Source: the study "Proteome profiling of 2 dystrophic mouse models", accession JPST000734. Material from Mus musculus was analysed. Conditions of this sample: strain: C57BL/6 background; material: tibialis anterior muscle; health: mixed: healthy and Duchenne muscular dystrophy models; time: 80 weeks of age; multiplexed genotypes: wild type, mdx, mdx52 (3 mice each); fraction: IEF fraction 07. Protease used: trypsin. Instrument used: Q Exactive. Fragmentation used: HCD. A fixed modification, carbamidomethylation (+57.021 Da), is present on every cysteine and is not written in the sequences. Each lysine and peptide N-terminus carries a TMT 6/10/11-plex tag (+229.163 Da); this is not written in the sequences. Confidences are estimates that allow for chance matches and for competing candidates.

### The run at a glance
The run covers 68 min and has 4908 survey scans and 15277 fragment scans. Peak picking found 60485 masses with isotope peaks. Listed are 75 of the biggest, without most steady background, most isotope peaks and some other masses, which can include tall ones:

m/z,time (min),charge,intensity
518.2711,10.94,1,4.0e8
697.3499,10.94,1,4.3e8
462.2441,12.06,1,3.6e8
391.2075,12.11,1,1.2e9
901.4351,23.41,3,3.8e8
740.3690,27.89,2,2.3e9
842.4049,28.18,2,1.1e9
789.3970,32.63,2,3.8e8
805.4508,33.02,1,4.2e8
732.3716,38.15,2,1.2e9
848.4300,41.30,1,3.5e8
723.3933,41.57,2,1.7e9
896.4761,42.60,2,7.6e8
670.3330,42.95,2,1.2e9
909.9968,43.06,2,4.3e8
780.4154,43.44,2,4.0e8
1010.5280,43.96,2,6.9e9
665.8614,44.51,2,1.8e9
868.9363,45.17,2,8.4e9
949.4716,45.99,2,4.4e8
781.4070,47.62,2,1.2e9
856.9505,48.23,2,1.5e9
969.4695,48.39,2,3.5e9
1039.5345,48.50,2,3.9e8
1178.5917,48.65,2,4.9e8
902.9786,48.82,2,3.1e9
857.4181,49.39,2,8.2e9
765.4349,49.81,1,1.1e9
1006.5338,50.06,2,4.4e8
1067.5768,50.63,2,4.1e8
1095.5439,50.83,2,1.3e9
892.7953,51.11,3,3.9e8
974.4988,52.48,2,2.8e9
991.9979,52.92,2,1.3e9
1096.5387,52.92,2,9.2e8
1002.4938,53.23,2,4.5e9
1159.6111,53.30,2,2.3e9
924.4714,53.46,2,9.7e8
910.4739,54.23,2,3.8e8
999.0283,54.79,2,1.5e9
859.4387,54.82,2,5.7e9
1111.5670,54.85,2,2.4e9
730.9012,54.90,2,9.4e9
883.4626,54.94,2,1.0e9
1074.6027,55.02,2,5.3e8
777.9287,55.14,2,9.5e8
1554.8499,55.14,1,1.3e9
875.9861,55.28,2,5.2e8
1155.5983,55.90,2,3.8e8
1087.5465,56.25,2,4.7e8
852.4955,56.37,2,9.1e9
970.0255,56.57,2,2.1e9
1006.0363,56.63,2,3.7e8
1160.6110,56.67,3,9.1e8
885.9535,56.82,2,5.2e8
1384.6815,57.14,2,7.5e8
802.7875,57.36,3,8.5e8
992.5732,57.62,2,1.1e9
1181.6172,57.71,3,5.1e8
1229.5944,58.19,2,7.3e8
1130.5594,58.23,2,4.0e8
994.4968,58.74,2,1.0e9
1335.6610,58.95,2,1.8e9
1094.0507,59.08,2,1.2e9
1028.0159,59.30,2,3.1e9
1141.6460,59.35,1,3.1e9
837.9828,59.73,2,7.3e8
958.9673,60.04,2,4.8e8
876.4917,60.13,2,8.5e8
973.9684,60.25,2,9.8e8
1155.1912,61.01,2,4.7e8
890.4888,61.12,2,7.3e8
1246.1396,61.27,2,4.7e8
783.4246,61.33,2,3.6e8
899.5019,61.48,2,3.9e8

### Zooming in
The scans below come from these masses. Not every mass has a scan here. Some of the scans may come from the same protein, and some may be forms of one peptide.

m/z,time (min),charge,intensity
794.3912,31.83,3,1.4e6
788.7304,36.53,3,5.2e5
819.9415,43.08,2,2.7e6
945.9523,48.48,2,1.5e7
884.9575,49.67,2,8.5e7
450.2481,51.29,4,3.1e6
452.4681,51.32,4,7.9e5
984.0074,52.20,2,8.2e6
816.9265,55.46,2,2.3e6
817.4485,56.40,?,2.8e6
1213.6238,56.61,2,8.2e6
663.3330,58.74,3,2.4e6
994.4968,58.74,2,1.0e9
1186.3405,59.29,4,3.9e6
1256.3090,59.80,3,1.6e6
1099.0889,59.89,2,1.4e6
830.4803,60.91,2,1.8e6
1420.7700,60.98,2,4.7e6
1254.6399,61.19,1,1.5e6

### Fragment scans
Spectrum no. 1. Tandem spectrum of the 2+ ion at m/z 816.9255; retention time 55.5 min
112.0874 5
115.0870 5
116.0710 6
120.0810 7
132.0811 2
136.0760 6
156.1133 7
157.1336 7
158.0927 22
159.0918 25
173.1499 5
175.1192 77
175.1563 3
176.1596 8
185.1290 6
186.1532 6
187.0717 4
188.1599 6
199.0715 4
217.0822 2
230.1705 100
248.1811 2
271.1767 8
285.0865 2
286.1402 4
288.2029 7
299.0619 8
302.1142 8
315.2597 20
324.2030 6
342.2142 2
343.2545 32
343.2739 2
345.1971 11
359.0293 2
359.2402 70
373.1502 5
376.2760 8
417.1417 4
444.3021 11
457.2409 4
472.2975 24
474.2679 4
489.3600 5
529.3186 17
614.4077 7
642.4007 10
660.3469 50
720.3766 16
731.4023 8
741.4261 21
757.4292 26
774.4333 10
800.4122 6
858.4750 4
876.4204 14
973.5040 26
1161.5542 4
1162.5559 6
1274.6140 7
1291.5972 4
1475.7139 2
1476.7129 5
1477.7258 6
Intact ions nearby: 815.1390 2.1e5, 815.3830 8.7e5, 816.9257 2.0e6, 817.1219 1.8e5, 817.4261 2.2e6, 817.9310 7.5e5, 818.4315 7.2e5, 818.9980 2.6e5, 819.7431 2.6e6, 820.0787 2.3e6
Annotated peaks:
175.1192 y1 +R
288.2029 y2 +L
359.2402 y3 +A
474.2679 y4 +D
660.3469 y5 +W
876.4204 y7 +TD
1161.5542 y10 +GLD
343.2545 b1 +L
472.2975 b2 +E
529.3186 b3 +G
642.4007 b4 +L
757.4292 b5 +D
858.4750 b6 +T
973.5040 b7 +D
1274.6140 b9 +WD
158.0927 y1-NH3
271.1767 y2-NH3
342.2142 y3-NH3
457.2409 y4-NH3
315.2597 a1
444.3021 a2
614.4077 a4
157.1336 int. AL-CO
185.1290 int. AL
187.0717 int. EG
199.0715 int. DT-H2O
217.0822 int. DT
286.1402 int. GLD
302.1142 int. DW
373.1502 int. WDA
417.1417 int. DWD
112.0874 imm(R-NH3)
159.0918 imm(W)
230.1705 cleaved tag
Ranked matches:
- LEGLDTDWDALR (prob. 99%)
Protein: Spectrin beta chain, erythrocytic (Sptb, P15508)

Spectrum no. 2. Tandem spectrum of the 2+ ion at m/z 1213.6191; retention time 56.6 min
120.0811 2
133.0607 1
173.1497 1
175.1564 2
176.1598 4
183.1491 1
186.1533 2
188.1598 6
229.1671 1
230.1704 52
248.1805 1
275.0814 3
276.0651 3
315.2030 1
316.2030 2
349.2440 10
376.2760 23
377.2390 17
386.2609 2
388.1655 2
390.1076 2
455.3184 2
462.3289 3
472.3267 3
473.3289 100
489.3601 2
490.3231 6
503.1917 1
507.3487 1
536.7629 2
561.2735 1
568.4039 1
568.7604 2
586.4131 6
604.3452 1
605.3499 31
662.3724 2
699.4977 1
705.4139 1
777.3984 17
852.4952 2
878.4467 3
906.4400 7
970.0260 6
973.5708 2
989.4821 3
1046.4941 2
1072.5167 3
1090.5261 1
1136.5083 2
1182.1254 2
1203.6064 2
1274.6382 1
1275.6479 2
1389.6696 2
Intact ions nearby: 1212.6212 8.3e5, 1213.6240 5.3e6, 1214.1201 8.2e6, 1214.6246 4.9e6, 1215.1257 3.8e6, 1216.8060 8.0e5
Annotated peaks:
376.2760 y1 +K
473.3289 y2 +P
586.4131 y3 +L
699.4977 y4 +L
973.5708 y6 +CN
377.2390 b1 +F
490.3231 b2 +L
605.3499 b3 +D
662.3724 b4 +G
777.3984 b5 +D
906.4400 b6 +E
455.3184 y2-H2O
568.4039 y3-H2O
989.4821 b7-CH4SO
1090.5261 b8-CH4SO
1136.5083 b8-H2O
1203.6064 b9-CH4SO
1389.6696 b11-CH4SO
349.2440 a1
462.3289 a2
878.4467 a6
275.0814 int. CN
276.0651 int. DC
388.1655 int. CNL
390.1076 int. DCN
503.1917 int. DCNL
120.0811 imm(F)
230.1704 cleaved tag
Ranked matches:
- FLDGDEM(+15.99)TLADCNLLPK (prob. 99%)
Protein: Chloride intracellular channel protein 4 (Clic4, Q9QYB1)

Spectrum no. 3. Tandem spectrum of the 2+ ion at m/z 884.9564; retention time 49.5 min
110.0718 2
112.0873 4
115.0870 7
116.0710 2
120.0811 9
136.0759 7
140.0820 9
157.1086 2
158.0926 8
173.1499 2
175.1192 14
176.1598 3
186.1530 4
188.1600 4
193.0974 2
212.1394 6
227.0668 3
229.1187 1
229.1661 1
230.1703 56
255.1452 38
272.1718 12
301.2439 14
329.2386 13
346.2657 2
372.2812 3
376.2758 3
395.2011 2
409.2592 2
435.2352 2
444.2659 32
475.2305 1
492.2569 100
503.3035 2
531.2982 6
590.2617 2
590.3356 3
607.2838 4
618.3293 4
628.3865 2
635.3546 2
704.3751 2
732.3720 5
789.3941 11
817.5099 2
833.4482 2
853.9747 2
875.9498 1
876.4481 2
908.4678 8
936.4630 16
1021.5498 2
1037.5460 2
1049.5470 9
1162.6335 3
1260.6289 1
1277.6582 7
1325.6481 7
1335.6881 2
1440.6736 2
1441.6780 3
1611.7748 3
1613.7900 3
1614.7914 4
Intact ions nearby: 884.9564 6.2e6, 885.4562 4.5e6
Annotated peaks:
175.1192 y1 +R
272.1718 y2 +P
435.2352 y3 +Y
492.2569 y4 +G
607.2838 y5 +D
833.4482 y7 +LI
1037.5460 y9 +GF
1325.6481 y12 +SSN
1440.6736 y13 +D
329.2386 b1 +V
444.2659 b2 +D
531.2982 b3 +S
618.3293 b4 +S
732.3720 b5 +N
789.3941 b6 +G
936.4630 b7 +F
1049.5470 b8 +L
1162.6335 b9 +I
1277.6582 b10 +D
157.1086 y1-H2O
158.0926 y1-NH3
255.1452 y2-NH3
475.2305 y4-NH3
590.2617 y5-NH3
1260.6289 b10-NH3
301.2439 a1
503.3035 a3
590.3356 a4
704.3751 a5
908.4678 a7
1021.5498 a8
875.9498 p-H2O++
876.4481 p-NH3++
229.1187 int. ID
112.0873 imm(R-NH3)
120.0811 imm(F)
136.0759 imm(Y)
230.1703 cleaved tag
1441.6780 y13 M+1
Ranked matches:
- VDSSNGFLIDGYPR (prob. 99%)
Protein: Adenylate kinase isoenzyme 1 (Ak1, Q9R0Y5)

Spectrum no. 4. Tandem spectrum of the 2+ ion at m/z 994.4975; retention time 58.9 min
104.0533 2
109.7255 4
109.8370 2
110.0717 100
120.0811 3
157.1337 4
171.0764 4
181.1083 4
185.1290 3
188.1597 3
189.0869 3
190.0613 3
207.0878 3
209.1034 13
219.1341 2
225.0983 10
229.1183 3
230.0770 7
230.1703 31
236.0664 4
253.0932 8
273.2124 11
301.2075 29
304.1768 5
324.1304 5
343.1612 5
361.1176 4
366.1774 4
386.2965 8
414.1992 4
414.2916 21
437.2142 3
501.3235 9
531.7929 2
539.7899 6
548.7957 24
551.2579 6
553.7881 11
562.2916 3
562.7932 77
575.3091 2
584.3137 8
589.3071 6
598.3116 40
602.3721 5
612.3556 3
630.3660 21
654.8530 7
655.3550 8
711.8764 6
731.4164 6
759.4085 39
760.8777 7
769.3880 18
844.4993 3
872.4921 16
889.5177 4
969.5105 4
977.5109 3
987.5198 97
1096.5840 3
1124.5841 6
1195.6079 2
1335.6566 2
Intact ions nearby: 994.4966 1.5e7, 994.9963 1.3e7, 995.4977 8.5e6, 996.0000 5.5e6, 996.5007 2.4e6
Annotated peaks:
219.1341 y2 +SI
301.2075 b1 +A
414.2916 b2 +I
501.3235 b3 +S
630.3660 b4 +E
759.4085 b5 +E
872.4921 b6 +L
987.5198 b7 +D
1124.5841 b8 +H
562.7932 b8++
1195.6079 b9 +A
598.3116 b9++
654.8530 b10++ +L
711.8764 b11++ +N
769.3880 b12++ +D
612.3556 b4-H2O
969.5105 b7-H2O
553.7881 b8-H2O++
589.3071 b9-H2O++
760.8777 b12-NH3++
273.2124 a1
386.2965 a2
602.3721 a4
731.4164 a5
844.4993 a6
1096.5840 a8
157.1337 int. AL-CO
171.0764 int. TS-H2O
181.1083 int. HA-CO
185.1290 int. AL
189.0869 int. TS
209.1034 int. HA
225.0983 int. DH-CO
229.1183 int. LD
230.0770 int. ND
253.0932 int. DH
324.1304 int. DHA
343.1612 int. LND
361.1176 int. NDM
366.1774 int. LDH
414.1992 int. ALND
437.2142 int. LDHA
104.0533 imm(M)
110.0717 imm(H)
230.1703 cleaved tag
655.3550 b10++ M+1
Ranked matches:
- AISEELDHALNDMTSI (prob. 99%)
Protein: Tropomyosin alpha-1 chain (Tpm1, P58771)

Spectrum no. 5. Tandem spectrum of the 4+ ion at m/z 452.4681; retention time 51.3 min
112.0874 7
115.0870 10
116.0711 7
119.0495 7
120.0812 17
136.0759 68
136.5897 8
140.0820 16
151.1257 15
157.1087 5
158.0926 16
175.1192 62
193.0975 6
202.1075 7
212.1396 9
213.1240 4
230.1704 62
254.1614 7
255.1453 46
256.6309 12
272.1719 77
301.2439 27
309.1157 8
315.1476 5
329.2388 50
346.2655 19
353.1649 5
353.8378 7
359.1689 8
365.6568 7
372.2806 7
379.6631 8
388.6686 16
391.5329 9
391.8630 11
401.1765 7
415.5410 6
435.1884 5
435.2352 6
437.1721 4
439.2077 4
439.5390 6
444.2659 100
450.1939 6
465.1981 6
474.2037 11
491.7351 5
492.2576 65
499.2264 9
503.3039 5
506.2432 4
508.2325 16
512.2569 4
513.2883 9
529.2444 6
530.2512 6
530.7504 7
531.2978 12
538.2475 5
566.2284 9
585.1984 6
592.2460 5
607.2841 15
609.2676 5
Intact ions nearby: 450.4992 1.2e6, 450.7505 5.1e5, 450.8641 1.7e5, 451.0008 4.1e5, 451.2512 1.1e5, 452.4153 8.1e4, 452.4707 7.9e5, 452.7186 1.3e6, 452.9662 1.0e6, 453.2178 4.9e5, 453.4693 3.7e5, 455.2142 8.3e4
Against scan 3, the neutral mass is about 37.95 Da heavier. The peaks in common include that scan's b1, b2, b3, y1, y2, y3 and y4.
Annotated peaks:
175.1192 y1 +R
272.1719 y2 +P
136.5897 y2++
435.2352 y3 +Y
492.2576 y4 +G
379.6631 y6++ +ID(+37.95)
538.2475 y9++ +GFL
329.2388 b1 +V
444.2659 b2 +D
531.2978 b3 +S
157.1087 y1-H2O
158.0926 y1-NH3
254.1614 y2-H2O
255.1453 y2-NH3
529.2444 y9-H2O++
513.2883 b3-H2O
301.2439 a1
503.3039 a3
437.1721 int. LID(+37.95)G
112.0874 imm(R-NH3)
120.0812 imm(F)
136.0759 imm(Y)
230.1704 cleaved tag
Ranked matches:
- VDSSNGFLIDGYPR and a calcium ion in place of two protons (+37.947 Da), position not fixed by the fragments (prob. 90%)
Protein: Adenylate kinase isoenzyme 1 (Ak1, Q9R0Y5)

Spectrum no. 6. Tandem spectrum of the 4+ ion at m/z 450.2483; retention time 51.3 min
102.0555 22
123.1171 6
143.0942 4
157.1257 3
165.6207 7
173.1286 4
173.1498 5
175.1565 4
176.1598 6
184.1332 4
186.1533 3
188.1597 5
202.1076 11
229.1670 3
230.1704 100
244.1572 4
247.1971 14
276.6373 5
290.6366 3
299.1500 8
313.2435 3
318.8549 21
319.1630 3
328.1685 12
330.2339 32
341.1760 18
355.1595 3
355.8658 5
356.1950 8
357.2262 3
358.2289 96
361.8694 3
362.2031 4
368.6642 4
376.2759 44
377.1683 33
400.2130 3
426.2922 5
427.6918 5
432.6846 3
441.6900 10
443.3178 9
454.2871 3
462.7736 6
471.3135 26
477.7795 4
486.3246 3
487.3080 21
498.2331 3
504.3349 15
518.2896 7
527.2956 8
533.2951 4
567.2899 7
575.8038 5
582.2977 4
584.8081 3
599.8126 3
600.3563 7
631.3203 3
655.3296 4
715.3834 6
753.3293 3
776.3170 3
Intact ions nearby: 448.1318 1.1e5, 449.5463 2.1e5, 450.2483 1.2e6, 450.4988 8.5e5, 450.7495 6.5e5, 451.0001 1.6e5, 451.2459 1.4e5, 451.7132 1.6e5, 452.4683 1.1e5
Annotated peaks:
376.2759 y1 +K
504.3349 y2 +Q
599.8126 y8++
358.2289 b1 +Q
471.3135 b2 +L
600.3563 b3 +E
753.3293 b4 +D(+37.95)
486.3246 y2-H2O
487.3080 y2-NH3
244.1572 y2-NH3++
655.3296 y9-H2O++
454.2871 b2-NH3
330.2339 a1
443.3178 a2
102.0555 imm(E)
230.1704 cleaved tag
Ranked matches:
- QLEDELVSLQK with a calcium ion in place of two protons (+37.947 Da); the site is not settled (prob. 90%)
Protein: Tropomyosin alpha-1 chain (Tpm1, P58771)

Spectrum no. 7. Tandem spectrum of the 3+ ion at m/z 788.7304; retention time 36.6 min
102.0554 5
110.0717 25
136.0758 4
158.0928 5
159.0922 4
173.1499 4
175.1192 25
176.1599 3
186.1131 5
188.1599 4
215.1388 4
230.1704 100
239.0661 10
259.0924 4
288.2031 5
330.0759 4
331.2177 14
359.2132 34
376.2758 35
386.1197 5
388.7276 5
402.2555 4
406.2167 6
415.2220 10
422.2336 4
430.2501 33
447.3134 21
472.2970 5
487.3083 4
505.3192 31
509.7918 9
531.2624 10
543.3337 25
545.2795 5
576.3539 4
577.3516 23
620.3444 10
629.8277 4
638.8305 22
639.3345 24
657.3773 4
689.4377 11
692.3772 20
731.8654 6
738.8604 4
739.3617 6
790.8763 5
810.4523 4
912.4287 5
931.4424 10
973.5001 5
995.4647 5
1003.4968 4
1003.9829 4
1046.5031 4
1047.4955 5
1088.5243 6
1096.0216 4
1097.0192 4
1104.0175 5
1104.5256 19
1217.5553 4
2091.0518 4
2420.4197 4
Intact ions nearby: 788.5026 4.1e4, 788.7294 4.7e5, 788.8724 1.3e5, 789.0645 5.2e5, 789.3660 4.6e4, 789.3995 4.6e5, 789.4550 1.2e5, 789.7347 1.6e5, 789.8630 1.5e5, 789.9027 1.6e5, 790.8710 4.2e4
Annotated peaks:
376.2758 y1 +K
505.3192 y2 +E
620.3444 y3 +D
388.7276 y4++ +R
509.7918 y6++ +LE
638.8305 y8++ +EE
1003.4968 y15++
359.2132 b1 +E
430.2501 b2 +A
543.3337 b3 +I
657.3773 b4 +N
973.5001 b7 +QGM
1088.5243 b8 +D
487.3083 y2-H2O
629.8277 y8-H2O++
331.2177 a1
402.2555 a2
102.0554 imm(E)
230.1704 cleaved tag
639.3345 y8++ M+1
Ranked matches:
- EAINQGMDEELERDEK (prob. 99%)
Protein: Pyruvate dehydrogenase E1 component subunit beta, mitochondrial (Pdhb, Q9D051)

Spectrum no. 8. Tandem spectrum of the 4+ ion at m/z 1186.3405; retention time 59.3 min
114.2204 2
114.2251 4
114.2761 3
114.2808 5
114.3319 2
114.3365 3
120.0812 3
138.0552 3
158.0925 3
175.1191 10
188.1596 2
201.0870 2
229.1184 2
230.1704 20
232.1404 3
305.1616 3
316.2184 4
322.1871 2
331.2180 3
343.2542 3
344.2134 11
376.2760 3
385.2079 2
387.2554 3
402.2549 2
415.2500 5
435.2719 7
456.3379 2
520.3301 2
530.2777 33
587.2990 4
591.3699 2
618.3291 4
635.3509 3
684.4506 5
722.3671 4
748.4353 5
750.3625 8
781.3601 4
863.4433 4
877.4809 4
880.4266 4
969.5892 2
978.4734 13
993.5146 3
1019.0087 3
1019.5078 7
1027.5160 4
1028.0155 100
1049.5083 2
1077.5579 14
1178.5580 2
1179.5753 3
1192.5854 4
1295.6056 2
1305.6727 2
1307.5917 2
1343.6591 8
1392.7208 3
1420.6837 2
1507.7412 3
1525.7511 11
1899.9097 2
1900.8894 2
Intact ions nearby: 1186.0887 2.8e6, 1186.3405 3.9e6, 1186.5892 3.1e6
Annotated peaks: none
Ranked matches: none found

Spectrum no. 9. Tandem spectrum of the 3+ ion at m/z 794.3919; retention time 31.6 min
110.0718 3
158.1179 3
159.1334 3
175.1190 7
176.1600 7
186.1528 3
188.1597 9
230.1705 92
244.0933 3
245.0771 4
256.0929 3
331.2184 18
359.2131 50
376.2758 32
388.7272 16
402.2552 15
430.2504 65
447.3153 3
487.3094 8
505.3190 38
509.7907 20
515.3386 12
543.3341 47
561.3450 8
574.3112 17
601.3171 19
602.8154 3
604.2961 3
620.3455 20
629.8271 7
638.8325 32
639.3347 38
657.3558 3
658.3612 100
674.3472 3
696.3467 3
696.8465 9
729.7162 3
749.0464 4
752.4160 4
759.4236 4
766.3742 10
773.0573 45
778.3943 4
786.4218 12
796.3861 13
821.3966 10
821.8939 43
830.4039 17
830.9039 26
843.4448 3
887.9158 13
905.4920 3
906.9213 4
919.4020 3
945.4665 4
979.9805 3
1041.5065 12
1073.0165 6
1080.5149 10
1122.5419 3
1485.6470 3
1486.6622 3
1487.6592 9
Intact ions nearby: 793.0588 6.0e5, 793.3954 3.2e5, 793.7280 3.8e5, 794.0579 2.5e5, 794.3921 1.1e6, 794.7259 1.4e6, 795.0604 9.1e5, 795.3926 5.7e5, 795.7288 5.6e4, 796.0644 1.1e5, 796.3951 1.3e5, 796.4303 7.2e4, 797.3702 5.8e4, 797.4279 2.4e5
Against scan 7, this peptide measures about 16.98 Da heavier. Shared peaks include scan 7's b2, b3, y1, y2, y3, y4++, y6++ and y8++.
Annotated peaks:
376.2758 y1 +K
505.3190 y2 +E
620.3455 y3 +D
388.7272 y4++ +R
905.4920 y5 +E
509.7907 y6++ +L
574.3112 y7++ +E
638.8325 y8++ +E
696.3467 y9++ +D
359.2131 b1 +E
430.2504 b2 +A
543.3341 b3 +I
658.3612 b4 +N(+0.98)
786.4218 b5 +Q
843.4448 b6 +G
487.3094 y2-H2O
759.4236 y4-NH3
629.8271 y8-H2O++
1041.5065 b8-CH4SO
331.2184 a1
402.2552 a2
515.3386 a3
773.0573 p-CH4SO+++
244.0933 int. N(+0.98)Q
245.0771 int. DE
230.1705 cleaved tag
639.3347 y8++ M+1
Ranked matches:
- EAIN(+0.98)QGM(+15.99)DEELERDEK (prob. 99%)
Protein: Pyruvate dehydrogenase E1 component subunit beta, mitochondrial (Pdhb, Q9D051)

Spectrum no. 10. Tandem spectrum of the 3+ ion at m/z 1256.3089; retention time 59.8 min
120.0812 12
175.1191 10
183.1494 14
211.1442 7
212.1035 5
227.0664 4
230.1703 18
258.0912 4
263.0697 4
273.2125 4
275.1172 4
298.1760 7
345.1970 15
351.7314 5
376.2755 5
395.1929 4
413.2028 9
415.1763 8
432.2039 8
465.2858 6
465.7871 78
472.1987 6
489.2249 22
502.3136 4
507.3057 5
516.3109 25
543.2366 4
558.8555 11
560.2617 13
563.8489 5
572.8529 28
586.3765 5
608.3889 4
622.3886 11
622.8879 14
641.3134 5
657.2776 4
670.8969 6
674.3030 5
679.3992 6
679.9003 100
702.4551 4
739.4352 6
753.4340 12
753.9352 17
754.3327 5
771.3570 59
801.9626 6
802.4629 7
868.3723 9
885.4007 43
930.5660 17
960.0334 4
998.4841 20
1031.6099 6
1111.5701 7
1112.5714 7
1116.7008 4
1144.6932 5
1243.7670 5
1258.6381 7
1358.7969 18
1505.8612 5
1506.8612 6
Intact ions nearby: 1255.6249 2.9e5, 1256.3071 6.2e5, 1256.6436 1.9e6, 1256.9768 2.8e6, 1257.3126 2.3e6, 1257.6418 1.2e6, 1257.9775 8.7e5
Annotated peaks:
175.1191 y1 +R
432.2039 y3 +PC
489.2249 y4 +G
560.2617 y5 +A
674.3030 y6 +N
771.3570 y7 +P
885.4007 y8 +N
998.4841 y9 +I
1111.5701 y10 +L
1258.6381 y11 +F
345.1970 b1 +D
702.4551 b2 +K
351.7314 b2++
930.5660 b4 +LD
465.7871 b4++
1031.6099 b5 +T
516.3109 b5++
1144.6932 b6 +L
572.8529 b6++
1243.7670 b7 +V
622.3886 b7++
1358.7969 b8 +D
679.9003 b8++
1505.8612 b9 +F
753.4340 b9++
801.9626 b10++ +P
415.1763 y3-NH3
472.1987 y4-NH3
543.2366 y5-NH3
657.2776 y6-NH3
754.3327 y7-NH3
868.3723 y8-NH3
507.3057 b5-H2O++
563.8489 b6-H2O++
670.8969 b8-H2O++
1116.7008 a6
183.1494 int. PI-CO
211.1442 int. PI
212.1035 int. NP
258.0912 int. PC
263.0697 int. DM(+15.99)
298.1760 int. PIS
413.2028 int. PISD
586.3765 int. KLD
641.3134 int. PISDLD
120.0812 imm(F)
230.1703 cleaved tag
622.8879 b7++ M+1
753.9352 b9++ M+1
802.4629 b10++ M+1
1112.5714 y10 M+1
1506.8612 b9 M+1
Ranked matches:
- DKLDTLVDFPISDLDM(+15.99)SEFLINPNAGPCR (prob. 99%)
Protein: Ubiquitin carboxyl-terminal hydrolase 15 (Usp15, Q8R5H1)

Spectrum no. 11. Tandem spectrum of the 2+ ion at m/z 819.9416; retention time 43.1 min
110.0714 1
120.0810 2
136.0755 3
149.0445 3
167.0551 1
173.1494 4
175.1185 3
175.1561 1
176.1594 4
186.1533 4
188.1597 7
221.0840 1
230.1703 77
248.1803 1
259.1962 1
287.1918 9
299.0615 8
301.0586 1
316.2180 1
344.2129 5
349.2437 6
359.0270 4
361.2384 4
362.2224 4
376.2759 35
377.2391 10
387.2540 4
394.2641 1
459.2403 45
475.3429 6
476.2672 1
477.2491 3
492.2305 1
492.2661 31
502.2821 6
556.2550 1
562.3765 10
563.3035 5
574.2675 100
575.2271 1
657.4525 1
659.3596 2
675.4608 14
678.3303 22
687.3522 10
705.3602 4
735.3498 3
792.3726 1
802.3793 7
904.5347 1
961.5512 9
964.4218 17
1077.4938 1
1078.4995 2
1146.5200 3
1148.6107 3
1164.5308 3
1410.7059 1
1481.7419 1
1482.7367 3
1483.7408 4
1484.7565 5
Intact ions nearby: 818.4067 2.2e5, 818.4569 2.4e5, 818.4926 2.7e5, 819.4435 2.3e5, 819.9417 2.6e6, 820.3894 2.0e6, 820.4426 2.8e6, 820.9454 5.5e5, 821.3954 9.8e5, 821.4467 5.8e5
Annotated peaks:
376.2759 y1 +K
475.3429 y2 +V
562.3765 y3 +S
675.4608 y4 +I
904.5347 y7 +GGD
961.5512 y8 +G
377.2391 b1 +F
492.2661 b2 +D
563.3035 b3 +A
678.3303 b4 +D
735.3498 b5 +G
792.3726 b6 +G
964.4218 b8 +GD
1164.5308 b10 +IS
657.4525 y4-H2O
1146.5200 b10-H2O
349.2437 a1
120.0810 imm(F)
230.1703 cleaved tag
Ranked matches:
- FDADGGGDISVK (prob. 99%)
Protein: Troponin C, skeletal muscle (Tnnc2, P20801)

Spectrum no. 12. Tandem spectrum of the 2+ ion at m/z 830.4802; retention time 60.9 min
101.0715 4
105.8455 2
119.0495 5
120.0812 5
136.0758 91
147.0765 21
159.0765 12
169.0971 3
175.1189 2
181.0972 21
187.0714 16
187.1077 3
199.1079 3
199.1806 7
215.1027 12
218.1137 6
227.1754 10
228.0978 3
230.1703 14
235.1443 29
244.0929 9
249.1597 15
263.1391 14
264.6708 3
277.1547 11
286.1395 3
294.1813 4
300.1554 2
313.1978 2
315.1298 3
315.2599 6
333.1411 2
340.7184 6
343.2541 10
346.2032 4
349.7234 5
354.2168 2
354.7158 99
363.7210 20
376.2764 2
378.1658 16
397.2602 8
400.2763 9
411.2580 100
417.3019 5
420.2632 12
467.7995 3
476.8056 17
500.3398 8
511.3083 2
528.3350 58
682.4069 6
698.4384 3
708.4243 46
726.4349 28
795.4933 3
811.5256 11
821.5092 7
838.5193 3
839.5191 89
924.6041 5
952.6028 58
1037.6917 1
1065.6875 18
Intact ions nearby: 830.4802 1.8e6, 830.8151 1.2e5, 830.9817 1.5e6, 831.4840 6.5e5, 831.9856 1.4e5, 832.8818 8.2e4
Annotated peaks:
147.0765 y2 +GA
218.1137 y3 +A
333.1411 y4 +D
343.2541 b1 +I
400.2763 b2 +G
528.3350 b3 +Q
726.4349 b5 +PT
839.5191 b6 +L
952.6028 b7 +L
1065.6875 b8 +L
315.1298 y4-H2O
511.3083 b3-NH3
708.4243 b5-H2O
821.5092 b6-H2O
315.2599 a1
500.3398 a3
698.4384 a5
811.5256 a6
924.6041 a7
1037.6917 a8
159.0765 int. DA-CO
181.0972 int. PT-H2O
187.0714 int. DA
187.1077 int. VD-CO
199.1079 int. PT
199.1806 int. LL-CO
215.1027 int. VD
227.1754 int. LL
235.1443 int. YV-CO
244.0929 int. DAG
249.1597 int. LY-CO
263.1391 int. YV
277.1547 int. LY
286.1395 int. VDA
378.1658 int. YVD
101.0715 imm(Q)
136.0758 imm(Y)
230.1703 cleaved tag
Ranked matches:
- IGQPTLLLYVDAGA (prob. 99%)
Protein: Adenylate kinase isoenzyme 1 (Ak1, Q9R0Y5)

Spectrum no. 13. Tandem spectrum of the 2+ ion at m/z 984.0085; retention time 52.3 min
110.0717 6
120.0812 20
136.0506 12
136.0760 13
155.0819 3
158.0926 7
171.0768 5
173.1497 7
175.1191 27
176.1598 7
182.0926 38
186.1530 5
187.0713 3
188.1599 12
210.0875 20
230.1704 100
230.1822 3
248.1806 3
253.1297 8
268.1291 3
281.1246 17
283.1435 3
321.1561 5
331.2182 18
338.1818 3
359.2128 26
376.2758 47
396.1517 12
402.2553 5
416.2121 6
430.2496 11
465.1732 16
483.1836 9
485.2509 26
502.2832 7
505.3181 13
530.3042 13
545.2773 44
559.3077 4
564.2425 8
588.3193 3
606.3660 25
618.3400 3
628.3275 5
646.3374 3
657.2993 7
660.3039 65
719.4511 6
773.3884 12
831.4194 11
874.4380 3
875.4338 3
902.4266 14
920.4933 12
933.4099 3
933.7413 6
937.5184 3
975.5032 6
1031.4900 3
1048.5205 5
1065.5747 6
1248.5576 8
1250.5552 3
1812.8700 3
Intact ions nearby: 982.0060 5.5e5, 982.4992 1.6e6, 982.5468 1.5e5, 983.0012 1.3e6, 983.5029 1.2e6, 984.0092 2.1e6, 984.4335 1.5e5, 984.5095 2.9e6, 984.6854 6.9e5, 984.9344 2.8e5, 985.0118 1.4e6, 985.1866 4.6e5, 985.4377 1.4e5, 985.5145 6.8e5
Annotated peaks:
376.2758 y1 +K
505.3181 y2 +E
606.3660 y3 +T
719.4511 y4 +I
937.5184 y5 +W(+31.99)
1065.5747 y6 +Q
359.2128 b1 +E
430.2496 b2 +A
545.2773 b3 +D
660.3039 b4 +D
773.3884 b5 +L
902.4266 b6 +E
1248.5576 b8 +QW(+31.99)
920.4933 y5-NH3
331.2182 a1
402.2553 a2
874.4380 a6
230.1704 cleaved tag
875.4338 a6 M+1
Ranked matches:
- EADDLEQW(+31.99)ITEK (prob. 90%)
Protein: Spectrin beta chain, erythrocytic (Sptb, P15508)

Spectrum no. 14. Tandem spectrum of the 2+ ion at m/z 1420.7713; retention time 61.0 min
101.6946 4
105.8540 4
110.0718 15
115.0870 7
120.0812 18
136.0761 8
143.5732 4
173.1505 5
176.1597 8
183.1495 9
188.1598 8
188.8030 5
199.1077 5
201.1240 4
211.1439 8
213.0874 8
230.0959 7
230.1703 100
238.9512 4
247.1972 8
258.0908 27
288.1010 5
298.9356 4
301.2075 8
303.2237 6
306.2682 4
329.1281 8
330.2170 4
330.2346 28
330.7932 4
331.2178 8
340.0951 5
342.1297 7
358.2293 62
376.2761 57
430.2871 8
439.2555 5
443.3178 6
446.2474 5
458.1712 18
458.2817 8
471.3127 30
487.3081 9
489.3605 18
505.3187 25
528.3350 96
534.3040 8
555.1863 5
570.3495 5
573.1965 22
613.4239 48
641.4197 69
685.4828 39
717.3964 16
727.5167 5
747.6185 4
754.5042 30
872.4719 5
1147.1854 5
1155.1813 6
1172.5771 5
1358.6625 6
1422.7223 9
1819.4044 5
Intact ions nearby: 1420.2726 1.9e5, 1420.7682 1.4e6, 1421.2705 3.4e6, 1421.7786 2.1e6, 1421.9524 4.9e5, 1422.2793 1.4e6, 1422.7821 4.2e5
Annotated peaks:
376.2761 y1 +K
505.3187 y2 +E
717.3964 y4 +PD
358.2293 b1 +Q
471.3127 b2 +L
528.3350 b3 +G
641.4197 b4 +I
754.5042 b5 +I
487.3081 y2-H2O
330.2346 a1
443.3178 a2
613.4239 a4
183.1495 int. IP-CO
211.1439 int. IP
213.0874 int. DP
342.1297 int. DPE
439.2555 int. PLLD
120.0812 imm(F)
230.1703 cleaved tag
Ranked matches:
- QLGIIPLLDPEDVFTENPDEK (prob. 90%)
Protein: Spectrin beta chain, erythrocytic (Sptb, P15508)

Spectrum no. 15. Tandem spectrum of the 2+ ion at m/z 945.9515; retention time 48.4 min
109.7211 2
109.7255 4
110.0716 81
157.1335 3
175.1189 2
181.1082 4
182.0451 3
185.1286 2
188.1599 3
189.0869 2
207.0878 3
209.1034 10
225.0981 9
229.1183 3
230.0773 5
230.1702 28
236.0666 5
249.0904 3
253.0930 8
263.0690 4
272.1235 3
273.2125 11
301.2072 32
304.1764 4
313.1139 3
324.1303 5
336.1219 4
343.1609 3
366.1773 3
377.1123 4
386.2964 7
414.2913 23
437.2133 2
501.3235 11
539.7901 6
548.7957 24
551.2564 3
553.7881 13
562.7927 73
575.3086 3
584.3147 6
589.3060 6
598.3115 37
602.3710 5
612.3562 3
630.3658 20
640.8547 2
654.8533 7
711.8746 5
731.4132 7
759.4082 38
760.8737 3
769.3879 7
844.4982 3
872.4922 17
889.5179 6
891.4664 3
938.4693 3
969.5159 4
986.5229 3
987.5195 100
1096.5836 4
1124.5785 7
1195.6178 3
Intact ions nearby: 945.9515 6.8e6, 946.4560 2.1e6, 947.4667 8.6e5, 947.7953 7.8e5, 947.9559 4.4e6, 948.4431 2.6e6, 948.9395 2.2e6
Compared with scan 4, the neutral mass is about 97.09 Da lighter. The peaks in common include scan 4's b7, b8, b8++, b9, b9++, b10++, b11++ and b12++.
Annotated peaks:
301.2072 b1 +A
414.2913 b2 +I
501.3235 b3 +S
630.3658 b4 +E
759.4082 b5 +E
872.4922 b6 +L
987.5195 b7 +D
1124.5785 b8 +H
562.7927 b8++
1195.6178 b9 +A
598.3115 b9++
654.8533 b10++ +L
711.8746 b11++ +N
769.3879 b12++ +D
189.0869 y2-H2O
336.1219 y3-H2O
612.3562 b4-H2O
969.5159 b7-H2O
553.7881 b8-H2O++
589.3060 b9-H2O++
760.8737 b12-NH3++
273.2125 a1
386.2964 a2
602.3710 a4
731.4132 a5
844.4982 a6
1096.5836 a8
157.1335 int. AL-CO
181.1082 int. HA-CO
185.1286 int. AL
209.1034 int. HA
225.0981 int. DH-CO
229.1183 int. LD
230.0773 int. ND
249.0904 int. M(+15.99)T
253.0930 int. DH
263.0690 int. DM(+15.99)
324.1303 int. DHA
343.1609 int. LND
366.1773 int. LDH
377.1123 int. NDM(+15.99)
437.2133 int. LDHA
110.0716 imm(H)
230.1702 cleaved tag
Ranked matches:
- AISEELDHALNDM(+15.99)TS (prob. 99%)
Protein: Tropomyosin alpha-1 chain (Tpm1, P58771)

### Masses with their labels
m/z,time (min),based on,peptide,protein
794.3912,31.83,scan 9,EAIN(+0.98)QGM(+15.99)DEELERDEK,Pdhb
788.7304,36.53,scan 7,EAINQGMDEELERDEK,Pdhb
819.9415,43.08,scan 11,FDADGGGDISVK,Tnnc2
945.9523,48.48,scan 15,AISEELDHALNDM(+15.99)TS,Tpm1
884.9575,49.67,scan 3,VDSSNGFLIDGYPR,Ak1
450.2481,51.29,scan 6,"QLEDELVSLQK plus a calcium ion in place of two protons (+37.947 Da), site not determined",Tpm1
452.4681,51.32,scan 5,"VDSSNGFLIDGYPR, carrying a calcium ion in place of two protons (+37.947 Da) at an undetermined site",Ak1
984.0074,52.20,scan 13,EADDLEQW(+31.99)ITEK,Sptb
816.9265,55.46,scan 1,LEGLDTDWDALR,Sptb
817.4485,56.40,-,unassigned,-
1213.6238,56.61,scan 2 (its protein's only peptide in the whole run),FLDGDEM(+15.99)TLADCNLLPK,Clic4 (rests on one peptide)
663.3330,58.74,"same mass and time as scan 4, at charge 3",AISEELDHALNDMTSI,Tpm1
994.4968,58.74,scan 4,AISEELDHALNDMTSI,Tpm1
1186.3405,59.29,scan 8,unassigned,-
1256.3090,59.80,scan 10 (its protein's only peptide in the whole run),DKLDTLVDFPISDLDM(+15.99)SEFLINPNAGPCR,Usp15 (rests on one peptide)
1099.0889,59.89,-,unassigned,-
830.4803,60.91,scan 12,IGQPTLLLYVDAGA,Ak1
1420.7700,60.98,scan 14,QLGIIPLLDPEDVFTENPDEK,Sptb
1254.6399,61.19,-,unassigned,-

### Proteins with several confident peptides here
- Scans 1, 13 and 14: 3 peptides of Spectrin beta chain, erythrocytic (Sptb, P15508). These scans cover residues 244-264, 1135-1146 and 1690-1701 of its 2128 residues.
- Scans 3, 5 and 12: 2 peptides of Adenylate kinase isoenzyme 1 (Ak1, Q9R0Y5). These scans cover residues 84-97 and 109-122 of its 194 residues.
- Scans 4, 6 and 15: 3 peptides of Tropomyosin alpha-1 chain (Tpm1, P58771). These scans cover residues 38-48 and 269-284 of its 284 residues.